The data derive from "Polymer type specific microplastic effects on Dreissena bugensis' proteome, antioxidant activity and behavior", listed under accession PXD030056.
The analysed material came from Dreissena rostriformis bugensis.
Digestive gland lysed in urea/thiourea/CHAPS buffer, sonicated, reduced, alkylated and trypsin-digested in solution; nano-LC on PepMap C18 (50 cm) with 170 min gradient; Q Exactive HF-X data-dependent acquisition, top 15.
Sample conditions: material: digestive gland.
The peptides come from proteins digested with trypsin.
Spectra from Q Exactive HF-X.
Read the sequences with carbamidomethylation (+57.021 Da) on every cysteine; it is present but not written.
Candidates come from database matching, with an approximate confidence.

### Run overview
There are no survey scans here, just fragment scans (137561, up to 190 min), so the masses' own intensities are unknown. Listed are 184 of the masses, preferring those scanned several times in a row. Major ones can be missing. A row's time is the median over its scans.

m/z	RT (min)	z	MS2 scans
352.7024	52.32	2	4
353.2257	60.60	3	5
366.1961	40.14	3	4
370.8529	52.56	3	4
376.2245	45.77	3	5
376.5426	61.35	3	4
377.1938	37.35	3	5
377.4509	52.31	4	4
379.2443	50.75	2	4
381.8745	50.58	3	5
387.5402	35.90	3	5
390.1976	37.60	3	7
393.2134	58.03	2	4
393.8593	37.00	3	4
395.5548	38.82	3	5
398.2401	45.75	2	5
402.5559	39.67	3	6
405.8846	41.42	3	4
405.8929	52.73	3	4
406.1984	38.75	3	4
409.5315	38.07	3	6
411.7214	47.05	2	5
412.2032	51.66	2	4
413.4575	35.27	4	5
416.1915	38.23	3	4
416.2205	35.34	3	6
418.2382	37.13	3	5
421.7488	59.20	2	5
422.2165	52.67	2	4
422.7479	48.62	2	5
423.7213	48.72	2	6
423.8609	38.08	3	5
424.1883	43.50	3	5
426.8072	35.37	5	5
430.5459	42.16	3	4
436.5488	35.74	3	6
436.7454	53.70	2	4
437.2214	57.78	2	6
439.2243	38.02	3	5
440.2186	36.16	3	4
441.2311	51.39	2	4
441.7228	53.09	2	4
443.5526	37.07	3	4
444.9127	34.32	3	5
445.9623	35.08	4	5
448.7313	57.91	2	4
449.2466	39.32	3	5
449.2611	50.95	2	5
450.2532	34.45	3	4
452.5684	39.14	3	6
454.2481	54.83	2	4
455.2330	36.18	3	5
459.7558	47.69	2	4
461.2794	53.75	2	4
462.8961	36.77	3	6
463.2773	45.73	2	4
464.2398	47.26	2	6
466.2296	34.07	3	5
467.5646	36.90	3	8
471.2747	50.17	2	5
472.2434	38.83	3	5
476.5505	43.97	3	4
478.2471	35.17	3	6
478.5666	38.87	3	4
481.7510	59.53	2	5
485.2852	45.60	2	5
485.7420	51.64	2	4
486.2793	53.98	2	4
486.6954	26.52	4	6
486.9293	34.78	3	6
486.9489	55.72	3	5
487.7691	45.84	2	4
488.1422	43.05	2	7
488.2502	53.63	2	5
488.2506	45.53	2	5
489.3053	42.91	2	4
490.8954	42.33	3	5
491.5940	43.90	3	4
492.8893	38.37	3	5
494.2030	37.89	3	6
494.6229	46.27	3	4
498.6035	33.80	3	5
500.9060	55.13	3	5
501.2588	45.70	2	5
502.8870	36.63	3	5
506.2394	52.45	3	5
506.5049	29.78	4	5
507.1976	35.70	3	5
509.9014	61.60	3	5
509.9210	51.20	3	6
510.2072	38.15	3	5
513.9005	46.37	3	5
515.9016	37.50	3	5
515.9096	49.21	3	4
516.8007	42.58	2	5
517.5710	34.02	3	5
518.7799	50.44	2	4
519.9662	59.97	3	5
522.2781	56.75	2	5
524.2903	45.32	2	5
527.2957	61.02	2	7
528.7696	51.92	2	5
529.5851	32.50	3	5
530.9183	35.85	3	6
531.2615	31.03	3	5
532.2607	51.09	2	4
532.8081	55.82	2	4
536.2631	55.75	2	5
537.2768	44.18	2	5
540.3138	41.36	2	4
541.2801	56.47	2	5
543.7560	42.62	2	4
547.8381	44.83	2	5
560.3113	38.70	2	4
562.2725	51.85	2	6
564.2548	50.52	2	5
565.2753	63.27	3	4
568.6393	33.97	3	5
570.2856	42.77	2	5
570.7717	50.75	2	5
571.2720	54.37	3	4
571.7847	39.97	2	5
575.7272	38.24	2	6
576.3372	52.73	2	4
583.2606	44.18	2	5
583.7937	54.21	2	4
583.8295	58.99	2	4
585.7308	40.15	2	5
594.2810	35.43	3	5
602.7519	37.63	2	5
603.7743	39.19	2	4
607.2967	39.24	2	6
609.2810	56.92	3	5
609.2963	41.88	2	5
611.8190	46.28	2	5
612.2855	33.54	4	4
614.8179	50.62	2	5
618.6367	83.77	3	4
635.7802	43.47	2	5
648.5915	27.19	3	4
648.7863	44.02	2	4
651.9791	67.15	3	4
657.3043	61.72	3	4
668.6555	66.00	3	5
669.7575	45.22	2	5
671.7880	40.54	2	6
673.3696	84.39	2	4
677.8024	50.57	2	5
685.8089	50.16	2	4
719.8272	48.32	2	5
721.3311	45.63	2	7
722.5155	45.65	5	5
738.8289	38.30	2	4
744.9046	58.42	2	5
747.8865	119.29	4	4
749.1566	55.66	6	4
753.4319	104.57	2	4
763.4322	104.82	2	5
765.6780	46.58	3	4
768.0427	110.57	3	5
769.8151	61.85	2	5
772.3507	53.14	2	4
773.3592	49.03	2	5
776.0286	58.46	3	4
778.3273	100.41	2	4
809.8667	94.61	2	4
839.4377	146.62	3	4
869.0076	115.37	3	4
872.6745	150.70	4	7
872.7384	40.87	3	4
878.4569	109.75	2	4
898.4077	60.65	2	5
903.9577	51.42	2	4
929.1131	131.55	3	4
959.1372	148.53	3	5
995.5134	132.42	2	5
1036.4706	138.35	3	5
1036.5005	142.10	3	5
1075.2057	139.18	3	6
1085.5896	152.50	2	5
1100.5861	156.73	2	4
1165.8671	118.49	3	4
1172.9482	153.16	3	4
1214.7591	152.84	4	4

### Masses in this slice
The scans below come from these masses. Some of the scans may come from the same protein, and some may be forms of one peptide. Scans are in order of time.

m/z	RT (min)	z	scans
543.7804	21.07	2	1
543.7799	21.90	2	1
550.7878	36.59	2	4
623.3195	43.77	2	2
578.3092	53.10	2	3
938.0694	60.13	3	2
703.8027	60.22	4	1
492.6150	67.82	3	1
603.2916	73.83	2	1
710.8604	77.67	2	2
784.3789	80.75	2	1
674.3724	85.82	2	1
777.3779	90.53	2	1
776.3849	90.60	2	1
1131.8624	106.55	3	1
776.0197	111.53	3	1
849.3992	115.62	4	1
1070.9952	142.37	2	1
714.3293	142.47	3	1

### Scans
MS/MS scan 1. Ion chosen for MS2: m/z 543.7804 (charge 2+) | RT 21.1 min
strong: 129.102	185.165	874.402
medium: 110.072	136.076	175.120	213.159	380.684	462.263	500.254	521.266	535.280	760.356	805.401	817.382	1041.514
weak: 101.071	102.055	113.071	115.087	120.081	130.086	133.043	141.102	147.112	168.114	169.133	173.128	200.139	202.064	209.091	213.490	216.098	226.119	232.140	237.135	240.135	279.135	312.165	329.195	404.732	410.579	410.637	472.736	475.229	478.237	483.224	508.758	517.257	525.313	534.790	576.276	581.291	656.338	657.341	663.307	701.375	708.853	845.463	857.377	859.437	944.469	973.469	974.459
Top hit: LVGGPSTNEGR
Estimated confidence: very high, 99%
Source protein: SRCR domain-containing protein (DPMN_149377, A0A9D4J126, Dreissena polymorpha)
Peak assignments: imm E 102.055, y1 175.120, a2 185.165, b2 213.159, int(TN) 216.098, y2 232.140, y7 2+ 380.684, y4 475.229, y10-H2O 2+ 478.237, y5 576.276, y6 663.307, y7 760.356, y8 817.382, y9-NH3 857.377, y9 874.402, y10 973.469

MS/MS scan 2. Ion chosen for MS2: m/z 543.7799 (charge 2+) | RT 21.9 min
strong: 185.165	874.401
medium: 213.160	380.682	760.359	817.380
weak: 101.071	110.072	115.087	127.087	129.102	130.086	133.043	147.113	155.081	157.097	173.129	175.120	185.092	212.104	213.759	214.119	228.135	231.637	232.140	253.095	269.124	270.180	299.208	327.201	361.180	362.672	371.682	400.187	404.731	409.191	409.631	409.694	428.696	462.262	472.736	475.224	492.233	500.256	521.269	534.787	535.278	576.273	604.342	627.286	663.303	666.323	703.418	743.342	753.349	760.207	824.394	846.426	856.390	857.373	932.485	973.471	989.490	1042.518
Same precursor as scan 1. Recurring here: scan 1's y4, y5, y6, y7, y7 2+, y8, y9 and y10.
Top hit: LVGGPSTNEGR
Estimated confidence: very high, 99%
Source protein: SRCR domain-containing protein (DPMN_149377, A0A9D4J126, Dreissena polymorpha)
Peak assignments: int(GP-CO) 127.087, int(VG-CO) 129.102, int(GP) 155.081, int(VG) 157.097, y1 175.120, int(PS) 185.092, a2 185.165, int(GGP) 212.104, b2 213.160, int(VGG) 214.119, y2 232.140, b3 270.180, a4 299.208, b4 327.201, y3 361.180, y7-H2O 2+ 371.682, y7 2+ 380.682, y8-H2O 2+ 400.187, y8 2+ 409.191, y9-H2O 2+ 428.696, y4 475.224, y5 576.273, y6 663.303, y7 760.359, y8 817.380, y9-H2O 856.390, y9-NH3 857.373, y9 874.401, y10 973.471

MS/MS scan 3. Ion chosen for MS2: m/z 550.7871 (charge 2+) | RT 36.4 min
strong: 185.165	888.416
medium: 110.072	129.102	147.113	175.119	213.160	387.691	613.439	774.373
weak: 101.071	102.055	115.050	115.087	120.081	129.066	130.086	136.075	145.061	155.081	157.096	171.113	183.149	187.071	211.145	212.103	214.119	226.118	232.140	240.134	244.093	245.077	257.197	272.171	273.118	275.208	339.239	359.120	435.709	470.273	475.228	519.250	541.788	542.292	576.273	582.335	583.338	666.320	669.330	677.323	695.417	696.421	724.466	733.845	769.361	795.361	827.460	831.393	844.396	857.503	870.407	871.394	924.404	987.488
Top hit: none found

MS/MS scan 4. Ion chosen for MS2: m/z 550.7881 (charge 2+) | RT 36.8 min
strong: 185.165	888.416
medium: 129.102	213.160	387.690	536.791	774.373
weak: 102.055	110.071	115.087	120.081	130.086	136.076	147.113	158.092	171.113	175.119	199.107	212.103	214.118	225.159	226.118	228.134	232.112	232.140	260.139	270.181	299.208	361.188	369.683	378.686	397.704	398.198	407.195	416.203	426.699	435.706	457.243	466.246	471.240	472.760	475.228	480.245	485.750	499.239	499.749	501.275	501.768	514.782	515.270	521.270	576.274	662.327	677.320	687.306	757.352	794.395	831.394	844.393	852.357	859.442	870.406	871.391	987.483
Top hit: unassigned

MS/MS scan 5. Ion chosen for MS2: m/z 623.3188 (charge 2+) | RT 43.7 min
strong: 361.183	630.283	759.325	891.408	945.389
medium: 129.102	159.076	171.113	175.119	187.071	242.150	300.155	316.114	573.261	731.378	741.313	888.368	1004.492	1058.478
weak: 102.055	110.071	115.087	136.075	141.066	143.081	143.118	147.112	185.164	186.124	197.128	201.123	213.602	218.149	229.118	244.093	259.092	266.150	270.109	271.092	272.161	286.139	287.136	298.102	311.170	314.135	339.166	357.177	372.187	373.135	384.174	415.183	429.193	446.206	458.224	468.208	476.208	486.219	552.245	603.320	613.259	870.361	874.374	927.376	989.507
Top hit: AAVICQNTNVR
Estimated confidence: very high, 99%
Source protein: SRCR domain-containing protein (DPMN_149377, A0A9D4J126, Dreissena polymorpha)
Peak assignments: a2 115.087, b2 143.081, y1 175.119, b3 242.150, y7 2+ 446.206, y5 603.320, y6 731.378, y7-NH3 874.374, y7 891.408, y8 1004.492

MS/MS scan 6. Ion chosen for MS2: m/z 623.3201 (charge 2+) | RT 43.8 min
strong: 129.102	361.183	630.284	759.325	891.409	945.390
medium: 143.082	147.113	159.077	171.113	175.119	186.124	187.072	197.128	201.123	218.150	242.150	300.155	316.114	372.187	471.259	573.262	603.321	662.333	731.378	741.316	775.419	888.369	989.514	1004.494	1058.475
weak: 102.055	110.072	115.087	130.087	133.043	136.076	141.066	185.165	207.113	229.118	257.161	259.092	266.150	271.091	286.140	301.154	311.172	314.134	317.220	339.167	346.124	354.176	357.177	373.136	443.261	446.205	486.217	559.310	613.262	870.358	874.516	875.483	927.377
Same precursor as scan 5 and at about the same time. The peaks in common include scan 5's b2, b3, y1, y5, y6, y7, y7 2+ and y8.
Top hit: AAVICQNTNVR
Estimated confidence: very high, 99%
Source protein: SRCR domain-containing protein (DPMN_149377, A0A9D4J126, Dreissena polymorpha)
Peak assignments: a2 115.087, imm C(cam) 133.043, b2 143.082, y1 175.119, b3 242.150, y2-NH3 257.161, y7 2+ 446.205, y5 603.321, y6 731.378, y7 891.409, y8 1004.494

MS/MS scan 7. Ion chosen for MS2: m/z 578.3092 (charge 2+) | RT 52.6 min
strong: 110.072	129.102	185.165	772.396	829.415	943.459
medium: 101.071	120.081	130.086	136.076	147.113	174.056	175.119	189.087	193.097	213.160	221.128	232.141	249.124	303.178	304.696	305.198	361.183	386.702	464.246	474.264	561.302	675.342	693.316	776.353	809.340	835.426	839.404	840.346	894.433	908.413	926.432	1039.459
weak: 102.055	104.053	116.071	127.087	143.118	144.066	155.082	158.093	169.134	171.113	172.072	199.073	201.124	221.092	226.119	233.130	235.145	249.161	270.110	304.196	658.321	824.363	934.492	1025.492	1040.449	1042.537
Top hit: LVNGPNSLEGR
Estimated confidence: very high, 99%
Source protein: SRCR domain-containing protein (DPMN_149377, A0A9D4J126, Dreissena polymorpha)
Peak assignments: imm E 102.055, int(GP-CO) 127.087, int(GP) 155.082, y1-NH3 158.093, int(NG) 172.072, y1 175.119, a2 185.165, int(SL) 201.124, b2 213.160, y2 232.141, y3 361.183, y7 2+ 386.702, b5-NH3 464.246, y4 474.264, y5 561.302, y6-NH3 658.321, y6 675.342, y7 772.396, y8 829.415, y9-NH3 926.432, y9 943.459, y10 1042.537

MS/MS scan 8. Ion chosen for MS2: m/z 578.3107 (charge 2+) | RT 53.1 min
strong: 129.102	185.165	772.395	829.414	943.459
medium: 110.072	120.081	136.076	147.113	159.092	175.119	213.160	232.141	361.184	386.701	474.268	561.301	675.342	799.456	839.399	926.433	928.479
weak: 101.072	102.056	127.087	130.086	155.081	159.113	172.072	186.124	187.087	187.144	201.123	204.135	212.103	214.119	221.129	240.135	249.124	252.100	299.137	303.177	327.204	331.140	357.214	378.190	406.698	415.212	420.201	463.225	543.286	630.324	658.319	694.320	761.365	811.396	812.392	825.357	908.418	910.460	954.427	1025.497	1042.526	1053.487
The same precursor as scan 7 and at about the same time. Recurring here: scan 7's y4, y5, y6, y7, y7 2+, y8, y9 and y10.
Top hit: LVNGPNSLEGR
Estimated confidence: very high, 99%
Source protein: SRCR domain-containing protein (DPMN_149377, A0A9D4J126, Dreissena polymorpha)
Peak assignments: imm E 102.056, int(GP-CO) 127.087, int(GP) 155.081, int(NG) 172.072, y1 175.119, a2 185.165, int(VN-CO) 186.124, int(SL) 201.123, int(PN) 212.103, b2 213.160, int(VN) 214.119, y2 232.141, int(PNS) 299.137, b3 327.204, y3 361.184, y7-NH3 2+ 378.190, y7 2+ 386.701, y8-NH3 2+ 406.698, y8 2+ 415.212, y9-H2O 2+ 463.225, y4 474.268, y5-H2O 543.286, y5 561.301, y6-NH3 658.319, y6 675.342, y7 772.395, y8-NH3 812.392, y8 829.414, y9-NH3 926.433, y9 943.459, y10-NH3 1025.497, y10 1042.526

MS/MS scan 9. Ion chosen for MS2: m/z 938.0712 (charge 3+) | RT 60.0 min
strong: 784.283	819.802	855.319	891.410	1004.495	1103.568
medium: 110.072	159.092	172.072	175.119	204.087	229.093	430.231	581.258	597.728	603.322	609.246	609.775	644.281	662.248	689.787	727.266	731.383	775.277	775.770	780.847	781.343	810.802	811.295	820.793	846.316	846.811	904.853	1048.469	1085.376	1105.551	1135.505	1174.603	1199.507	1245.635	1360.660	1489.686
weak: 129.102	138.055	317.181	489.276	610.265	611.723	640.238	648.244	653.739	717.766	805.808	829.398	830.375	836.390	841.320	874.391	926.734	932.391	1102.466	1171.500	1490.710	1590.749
Top hit: no reliable match

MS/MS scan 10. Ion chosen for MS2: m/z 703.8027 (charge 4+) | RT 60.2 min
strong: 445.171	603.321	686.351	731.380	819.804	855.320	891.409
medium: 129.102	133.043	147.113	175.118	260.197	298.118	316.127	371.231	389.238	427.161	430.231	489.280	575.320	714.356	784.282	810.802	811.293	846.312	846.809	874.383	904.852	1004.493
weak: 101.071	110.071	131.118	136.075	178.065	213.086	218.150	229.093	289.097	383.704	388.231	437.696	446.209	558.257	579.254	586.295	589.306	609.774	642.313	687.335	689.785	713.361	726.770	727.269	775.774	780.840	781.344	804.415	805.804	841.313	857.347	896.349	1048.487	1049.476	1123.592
Top hit: no confident match

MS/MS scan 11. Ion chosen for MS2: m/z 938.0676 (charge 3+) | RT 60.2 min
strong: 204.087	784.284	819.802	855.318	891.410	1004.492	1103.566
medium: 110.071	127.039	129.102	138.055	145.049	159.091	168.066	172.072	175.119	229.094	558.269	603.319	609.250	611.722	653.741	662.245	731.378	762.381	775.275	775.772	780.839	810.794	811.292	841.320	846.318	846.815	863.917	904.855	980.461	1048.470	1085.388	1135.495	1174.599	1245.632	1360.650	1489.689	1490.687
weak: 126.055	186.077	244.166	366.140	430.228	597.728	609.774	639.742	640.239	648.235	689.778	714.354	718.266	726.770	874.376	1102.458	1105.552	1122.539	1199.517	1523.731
Top hit: none found

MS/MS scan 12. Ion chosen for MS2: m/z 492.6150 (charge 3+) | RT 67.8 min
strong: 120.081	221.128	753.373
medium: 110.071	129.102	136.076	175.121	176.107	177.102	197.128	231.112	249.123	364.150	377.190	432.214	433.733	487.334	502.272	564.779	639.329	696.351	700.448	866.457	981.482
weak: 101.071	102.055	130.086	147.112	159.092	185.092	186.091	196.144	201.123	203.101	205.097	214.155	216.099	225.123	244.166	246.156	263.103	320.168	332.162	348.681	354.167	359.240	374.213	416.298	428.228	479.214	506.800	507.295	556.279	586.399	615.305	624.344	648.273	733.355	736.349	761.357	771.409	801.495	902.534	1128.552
Top hit: QLGFQTTNVALRK
Estimated confidence: very high, 99%
Source protein: SRCR domain-containing protein (DPMN_149377, A0A9D4J126, Dreissena polymorpha)
Peak assignments: a1 101.071, imm F 120.081, y1-H2O 129.102, y1-NH3 130.086, y1 147.112, a2 214.155, b2-NH3 225.123, y3 416.298, b4-H2O 428.228, y4 487.334, y9-H2O 2+ 506.800, y9-NH3 2+ 507.295, b5-H2O 556.279, y5 586.399, y6 700.448, y7 801.495, y8 902.534

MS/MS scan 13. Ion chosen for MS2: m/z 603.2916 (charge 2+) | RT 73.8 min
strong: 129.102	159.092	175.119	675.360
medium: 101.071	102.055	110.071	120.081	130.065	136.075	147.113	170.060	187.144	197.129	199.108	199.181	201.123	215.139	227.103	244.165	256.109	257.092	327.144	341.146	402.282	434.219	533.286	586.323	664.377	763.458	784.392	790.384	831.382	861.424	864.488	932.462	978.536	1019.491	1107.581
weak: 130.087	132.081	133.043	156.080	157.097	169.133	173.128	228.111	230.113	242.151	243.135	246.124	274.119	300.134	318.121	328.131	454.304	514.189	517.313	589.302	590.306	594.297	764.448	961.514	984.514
Top hit: WSAADAAVVCR
Estimated confidence: very high, 99%
Source protein: SRCR domain-containing protein (DPMN_149377, A0A9D4J126, Dreissena polymorpha)
Peak assignments: imm C(cam) 133.043, imm W 159.092, y1 175.119, int(SAA) 230.113, int(AAV) 242.151, a2 246.124, b2-H2O 256.109, b2 274.119, y2-NH3 318.121, b3-H2O 327.144, y3 434.219, y4 533.286, y6 675.360, y7 790.384, y8 861.424, y9 932.462, y10 1019.491

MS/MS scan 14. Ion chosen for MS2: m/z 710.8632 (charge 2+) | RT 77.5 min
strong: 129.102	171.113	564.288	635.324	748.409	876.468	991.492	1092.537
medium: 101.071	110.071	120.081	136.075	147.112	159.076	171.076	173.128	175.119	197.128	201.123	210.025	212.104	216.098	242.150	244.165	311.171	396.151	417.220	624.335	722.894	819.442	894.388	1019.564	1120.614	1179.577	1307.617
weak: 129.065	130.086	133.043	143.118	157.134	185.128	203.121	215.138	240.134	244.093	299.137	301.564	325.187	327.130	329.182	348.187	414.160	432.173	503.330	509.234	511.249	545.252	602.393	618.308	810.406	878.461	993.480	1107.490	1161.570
Top hit: LGASTDGALAFGNAR
Estimated confidence: very high, 99%
Source protein: SRCR domain-containing protein (DPMN_149377, A0A9D4J126, Dreissena polymorpha)
Peak assignments: int(GA-CO) 101.071, imm F 120.081, int(GA) 129.065, a2 143.118, int(AL-CO) 157.134, int(AS) 159.076, b2 171.113, y1 175.119, int(AL) 185.128, int(GAS) 216.098, b3 242.150, int(DGA) 244.093, b4-H2O 311.171, b4 329.182, y4 417.220, b6 545.252, y5 564.288, y6 635.324, y7 748.409, y8 819.442, y9 876.468, y10 991.492, y11 1092.537, y12-H2O 1161.570, y12 1179.577

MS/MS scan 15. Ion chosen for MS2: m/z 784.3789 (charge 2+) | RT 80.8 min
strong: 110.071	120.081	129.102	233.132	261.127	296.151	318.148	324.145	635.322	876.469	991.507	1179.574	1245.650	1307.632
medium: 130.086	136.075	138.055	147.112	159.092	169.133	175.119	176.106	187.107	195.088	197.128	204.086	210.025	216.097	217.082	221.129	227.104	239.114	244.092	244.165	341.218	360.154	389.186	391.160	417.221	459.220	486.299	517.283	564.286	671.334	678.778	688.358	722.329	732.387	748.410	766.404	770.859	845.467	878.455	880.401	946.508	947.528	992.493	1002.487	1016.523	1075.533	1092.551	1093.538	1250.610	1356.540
Against scan 14, this peptide measures about 147.03 Da heavier. Recurring here: scan 14's y4, y5, y6, y7, y9, y10, y11 and y12. Shifted by that mass: scan 14's b2 to 318.148 (b3 here), b3 to 389.186 (b4 here).
Top hit: M[+15.9949]LGASTDGALAFGNAR
Estimated confidence: very high, 99%
Source protein: SRCR domain-containing protein (DPMN_149377, A0A9D4J126, Dreissena polymorpha)
Peak assignments: imm F 120.081, y1 175.119, b2-CH4SO 197.128, int(GAS) 216.097, a2 233.132, int(DGA) 244.092, b2 261.127, b3 318.148, b4 389.186, y4 417.221, y5 564.286, y6 635.322, y7 748.410, y9 876.469, y10 991.507, y11 1092.551, y12 1179.574, y13 1250.610, y14 1307.632

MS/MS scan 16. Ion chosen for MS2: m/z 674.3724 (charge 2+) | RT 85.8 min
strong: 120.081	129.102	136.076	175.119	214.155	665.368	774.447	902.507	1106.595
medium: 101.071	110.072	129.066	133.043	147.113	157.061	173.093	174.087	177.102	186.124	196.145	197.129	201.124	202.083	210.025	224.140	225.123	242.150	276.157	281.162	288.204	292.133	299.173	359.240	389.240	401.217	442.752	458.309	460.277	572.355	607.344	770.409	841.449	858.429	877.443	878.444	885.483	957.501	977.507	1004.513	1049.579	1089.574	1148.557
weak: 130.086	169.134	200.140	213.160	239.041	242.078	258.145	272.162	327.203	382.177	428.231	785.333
Compared with scan 12, this peptide measures about 128.09 Da lighter. Moved by the same mass: scan 12's y3 to 288.204 (y2 here), y4 to 359.240 (y3 here), y5 to 458.309 (y4 here), y6 to 572.355 (y5 here), y8 to 774.447 (y7 here).
Top hit: QLGFQTTNVALR
Estimated confidence: very high, 99%
Source protein: SRCR domain-containing protein (DPMN_149377, A0A9D4J126, Dreissena polymorpha)
Peak assignments: a1 101.071, imm F 120.081, y1 175.119, a2 214.155, b2-H2O 224.140, b2-NH3 225.123, b2 242.150, b3-H2O 281.162, y2 288.204, b3 299.173, y3 359.240, b4-H2O 428.231, y8-H2O 2+ 442.752, y4 458.309, y5 572.355, precursor-H2O 2+ 665.368, y7 774.447, y8-NH3 885.483, y8 902.507, y9 1049.579, y10-NH3 1089.574, y10 1106.595

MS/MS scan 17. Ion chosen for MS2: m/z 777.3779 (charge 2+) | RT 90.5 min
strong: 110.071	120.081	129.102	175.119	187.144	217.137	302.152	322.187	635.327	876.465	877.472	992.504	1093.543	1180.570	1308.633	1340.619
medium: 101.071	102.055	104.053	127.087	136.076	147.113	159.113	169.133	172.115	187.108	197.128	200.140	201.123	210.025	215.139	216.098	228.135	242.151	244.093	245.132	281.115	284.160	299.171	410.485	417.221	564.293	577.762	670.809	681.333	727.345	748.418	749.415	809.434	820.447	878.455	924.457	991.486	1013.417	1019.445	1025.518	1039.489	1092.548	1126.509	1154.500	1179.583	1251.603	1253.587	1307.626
Top hit: MLGASTDGALAFGNAR as its M+2 isotope
Estimated confidence: high, 90%
Source protein: SRCR domain-containing protein (DPMN_149377, A0A9D4J126, Dreissena polymorpha)
Peak assignments: imm M 104.053, imm F 120.081, y1 175.119, int(GAS) 216.098, a2 217.137, int(LGA) 242.151, int(DGA) 244.093, b2 245.132, b3 302.152, y4 417.221, y5 564.293, y6 635.327, y7 748.418, y7 iso1 749.415, y9 876.465, y9 iso1 877.472, y10 991.486, y11 1092.548, y11 iso1 1093.543, y12 1179.583, y14 1307.626, y14 iso1 1308.633

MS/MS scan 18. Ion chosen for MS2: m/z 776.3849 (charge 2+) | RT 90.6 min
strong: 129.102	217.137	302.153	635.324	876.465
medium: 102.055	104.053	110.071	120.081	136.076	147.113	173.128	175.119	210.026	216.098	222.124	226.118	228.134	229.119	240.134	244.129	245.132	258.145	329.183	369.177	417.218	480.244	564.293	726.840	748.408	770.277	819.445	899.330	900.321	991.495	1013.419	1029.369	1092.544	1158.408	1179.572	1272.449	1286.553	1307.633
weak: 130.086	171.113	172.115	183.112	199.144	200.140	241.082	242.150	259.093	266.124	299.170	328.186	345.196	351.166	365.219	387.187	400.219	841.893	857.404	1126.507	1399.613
Relative to scan 15, the neutral mass is about 15.99 Da lighter. Recurring here: scan 15's y5, y6, y7, y9, y10, y11, y12 and y14. Shifted by that mass: scan 15's b2 to 245.132, b3 to 302.153.
Top hit: MLGASTDGALAFGNAR
Estimated confidence: very high, 99%
Source protein: SRCR domain-containing protein (DPMN_149377, A0A9D4J126, Dreissena polymorpha)
Peak assignments: imm M 104.053, imm F 120.081, int(LG) 171.113, y1 175.119, int(GAS) 216.098, a2 217.137, int(LGA) 242.150, b2 245.132, b3 302.153, int(LGAS) 329.183, y4 417.218, y5 564.293, y6 635.324, y7 748.408, y8 819.445, y9 876.465, y10 991.495, y11 1092.544, y12 1179.572, y14 1307.633

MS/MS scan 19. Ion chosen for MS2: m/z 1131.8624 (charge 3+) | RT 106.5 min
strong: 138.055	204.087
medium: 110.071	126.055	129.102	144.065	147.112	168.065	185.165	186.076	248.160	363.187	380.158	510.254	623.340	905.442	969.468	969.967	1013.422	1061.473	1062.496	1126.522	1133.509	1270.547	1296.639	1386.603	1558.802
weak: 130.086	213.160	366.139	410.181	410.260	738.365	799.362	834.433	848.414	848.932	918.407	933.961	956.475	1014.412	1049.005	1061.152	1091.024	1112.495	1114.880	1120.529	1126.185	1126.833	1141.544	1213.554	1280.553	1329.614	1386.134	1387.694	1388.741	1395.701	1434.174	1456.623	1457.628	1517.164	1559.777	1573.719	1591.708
Top hit: LVGGPSTNEGRVEVFHN[+0.9840]GVWGSVCDDLFDTK as its M+1 isotope
Estimated confidence: high, 85%
Source protein: SRCR domain-containing protein (DPMN_149377, A0A9D4J126, Dreissena polymorpha)
Peak assignments: imm H 110.071, y1-H2O 129.102, y1-NH3 130.086, y1 147.112, a2 185.165, b2 213.160, y2 248.160, y3 363.187, y4 510.254, y5 623.340, y6 738.365, y8 1013.422, y9 1112.495, b13 1296.639

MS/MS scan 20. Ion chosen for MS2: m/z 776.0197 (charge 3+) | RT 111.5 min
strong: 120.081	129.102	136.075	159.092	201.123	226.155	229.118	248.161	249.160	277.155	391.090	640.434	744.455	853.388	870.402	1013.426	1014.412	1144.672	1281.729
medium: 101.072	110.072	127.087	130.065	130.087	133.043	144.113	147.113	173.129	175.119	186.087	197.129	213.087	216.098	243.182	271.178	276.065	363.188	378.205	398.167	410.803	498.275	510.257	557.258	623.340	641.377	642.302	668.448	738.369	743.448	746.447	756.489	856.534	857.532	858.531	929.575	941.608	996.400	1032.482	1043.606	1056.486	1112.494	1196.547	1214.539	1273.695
Top hit: VEVFHN[+0.9840]GVWGSVCDDLFDTK as its M+1 isotope
Estimated confidence: high, 90%
Source protein: SRCR domain-containing protein (DPMN_149377, A0A9D4J126, Dreissena polymorpha)
Peak assignments: imm H 110.072, imm F 120.081, y1-H2O 129.102, y1-NH3 130.087, imm C(cam) 133.043, y1 147.113, imm W 159.092, a2 201.123, b2 229.118, y2 248.161, y3 363.188, int(CDD) 391.090, y4 510.257, y5 623.340, y6 738.369, y7 853.388, y8-NH3 996.400, y8 1013.426, y9 1112.494, b11-NH3 1196.547

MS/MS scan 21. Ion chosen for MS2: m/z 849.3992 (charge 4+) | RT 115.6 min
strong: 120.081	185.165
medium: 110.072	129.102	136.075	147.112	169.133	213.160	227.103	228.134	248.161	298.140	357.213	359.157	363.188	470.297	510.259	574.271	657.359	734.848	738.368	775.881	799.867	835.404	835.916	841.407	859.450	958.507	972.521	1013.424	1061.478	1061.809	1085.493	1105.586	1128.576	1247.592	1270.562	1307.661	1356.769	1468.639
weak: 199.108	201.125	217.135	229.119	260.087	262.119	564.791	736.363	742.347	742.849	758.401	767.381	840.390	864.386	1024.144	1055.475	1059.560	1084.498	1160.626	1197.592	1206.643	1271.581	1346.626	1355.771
Top hit: LVGGPSTNEGRVEVFHN[+0.9840]GVWGSVCDDLFDTK as its M+2 isotope
Estimated confidence: moderate, 75%
Alternative assignments: LVGGPSTN[+0.9840]EGRVEVFHNGVWGSVCDDLFDTK as its M+2 isotope - very low, 10%
Source protein: SRCR domain-containing protein (DPMN_149377, A0A9D4J126, Dreissena polymorpha)
Peak assignments for the leading candidate: imm H 110.072, imm F 120.081, y1-H2O 129.102, y1 147.112, a2 185.165, b2 213.160, y2 248.161, y3 363.188, y4 510.259, y6 738.368, y14 2+ 799.867, y8 1013.424

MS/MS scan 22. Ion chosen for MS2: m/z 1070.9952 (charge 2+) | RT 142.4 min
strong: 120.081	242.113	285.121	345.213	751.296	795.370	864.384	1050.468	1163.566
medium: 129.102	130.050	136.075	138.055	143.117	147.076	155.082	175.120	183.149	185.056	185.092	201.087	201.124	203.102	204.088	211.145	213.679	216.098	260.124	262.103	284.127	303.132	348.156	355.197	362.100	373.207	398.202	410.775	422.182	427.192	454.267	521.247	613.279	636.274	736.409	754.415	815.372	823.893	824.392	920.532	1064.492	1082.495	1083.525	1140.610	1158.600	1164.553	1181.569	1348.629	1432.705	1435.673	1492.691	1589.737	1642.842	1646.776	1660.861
Top hit: EAFFGPGSGQIWLDDVSCR
Estimated confidence: very high, 99%
Source protein: SRCR domain-containing protein (DPMN_149377, A0A9D4J126, Dreissena polymorpha)
Peak assignments: imm F 120.081, int(GP) 155.082, y1 175.120, b2 201.087, int(PGS) 242.113, b3 348.156, y3 422.182, int(PGSGQ) 427.192, y4 521.247, y5 636.274, y6 751.296, y14 2+ 795.370, y15-NH3 2+ 815.372, y15 2+ 823.893, y15 2+ iso1 824.392, y7 864.384, y8 1050.468, y9 1163.566, y11 1348.629, y12 1435.673, y13 1492.691, y14 1589.737, y15 1646.776

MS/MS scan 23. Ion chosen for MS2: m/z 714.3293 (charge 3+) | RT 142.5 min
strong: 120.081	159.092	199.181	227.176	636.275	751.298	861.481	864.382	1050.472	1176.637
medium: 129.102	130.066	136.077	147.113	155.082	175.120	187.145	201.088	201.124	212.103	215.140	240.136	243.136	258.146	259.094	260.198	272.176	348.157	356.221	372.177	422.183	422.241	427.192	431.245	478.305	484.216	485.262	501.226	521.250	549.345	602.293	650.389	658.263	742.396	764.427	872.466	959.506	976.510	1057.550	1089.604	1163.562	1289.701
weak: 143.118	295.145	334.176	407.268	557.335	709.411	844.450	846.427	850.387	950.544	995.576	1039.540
Same neutral mass as scan 22, at another charge and at about the same time. Shared peaks include that scan's y1, y3, y4, y5, y6, y7, y8 and y9.
Top hit: EAFFGPGSGQIWLDDVSCR
Estimated confidence: very high, 99%
Source protein: SRCR domain-containing protein (DPMN_149377, A0A9D4J126, Dreissena polymorpha)
Peak assignments: imm F 120.081, imm W 159.092, y1 175.120, b2 201.088, int(GPG) 212.103, b3 348.157, y3 422.183, int(PGSGQ) 427.192, y4 521.250, y5 636.275, y6 751.298, b9 850.387, y7 864.382, y8 1050.472, y9 1163.562

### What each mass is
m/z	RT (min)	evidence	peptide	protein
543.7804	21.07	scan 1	LVGGPSTNEGR	SRCR domain-containing protein (A0A9D4J126)
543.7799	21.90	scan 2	LVGGPSTNEGR	SRCR domain-containing protein (A0A9D4J126)
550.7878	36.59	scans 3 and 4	unknown	-
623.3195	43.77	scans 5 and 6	AAVICQNTNVR	SRCR domain-containing protein (A0A9D4J126)
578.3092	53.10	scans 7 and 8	LVNGPNSLEGR	SRCR domain-containing protein (A0A9D4J126)
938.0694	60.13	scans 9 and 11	unknown	-
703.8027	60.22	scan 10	unknown	-
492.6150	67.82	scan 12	QLGFQTTNVALRK	SRCR domain-containing protein (A0A9D4J126)
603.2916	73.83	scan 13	WSAADAAVVCR	SRCR domain-containing protein (A0A9D4J126)
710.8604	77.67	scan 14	LGASTDGALAFGNAR	SRCR domain-containing protein (A0A9D4J126)
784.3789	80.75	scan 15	M[+15.9949]LGASTDGALAFGNAR	SRCR domain-containing protein (A0A9D4J126)
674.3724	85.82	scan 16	QLGFQTTNVALR	SRCR domain-containing protein (A0A9D4J126)
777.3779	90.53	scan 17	MLGASTDGALAFGNAR as its M+2 isotope	SRCR domain-containing protein (A0A9D4J126)
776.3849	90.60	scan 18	MLGASTDGALAFGNAR	SRCR domain-containing protein (A0A9D4J126)
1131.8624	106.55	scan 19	LVGGPSTNEGRVEVFHN[+0.9840]GVWGSVCDDLFDTK as its M+1 isotope	SRCR domain-containing protein (A0A9D4J126)
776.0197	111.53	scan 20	VEVFHN[+0.9840]GVWGSVCDDLFDTK as its M+1 isotope	SRCR domain-containing protein (A0A9D4J126)
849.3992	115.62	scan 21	LVGGPSTNEGRVEVFHN[+0.9840]GVWGSVCDDLFDTK as its M+2 isotope (uncertain)	SRCR domain-containing protein (A0A9D4J126)
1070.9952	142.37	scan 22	EAFFGPGSGQIWLDDVSCR	SRCR domain-containing protein (A0A9D4J126)
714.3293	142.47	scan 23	EAFFGPGSGQIWLDDVSCR	SRCR domain-containing protein (A0A9D4J126)

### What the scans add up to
- Scans 1, 2, 5, 6, 7, 8, 12, 13, 14, 15, 16, 17, 18, 19, 20, 21, 22 and 23: 11 peptides of SRCR domain-containing protein (DPMN_149377, A0A9D4J126, Dreissena polymorpha). These scans cover residues 93-103, 160-170, 175-185, 285-315, 941-951, 979-994 and 1213-1244 of its 1909 residues.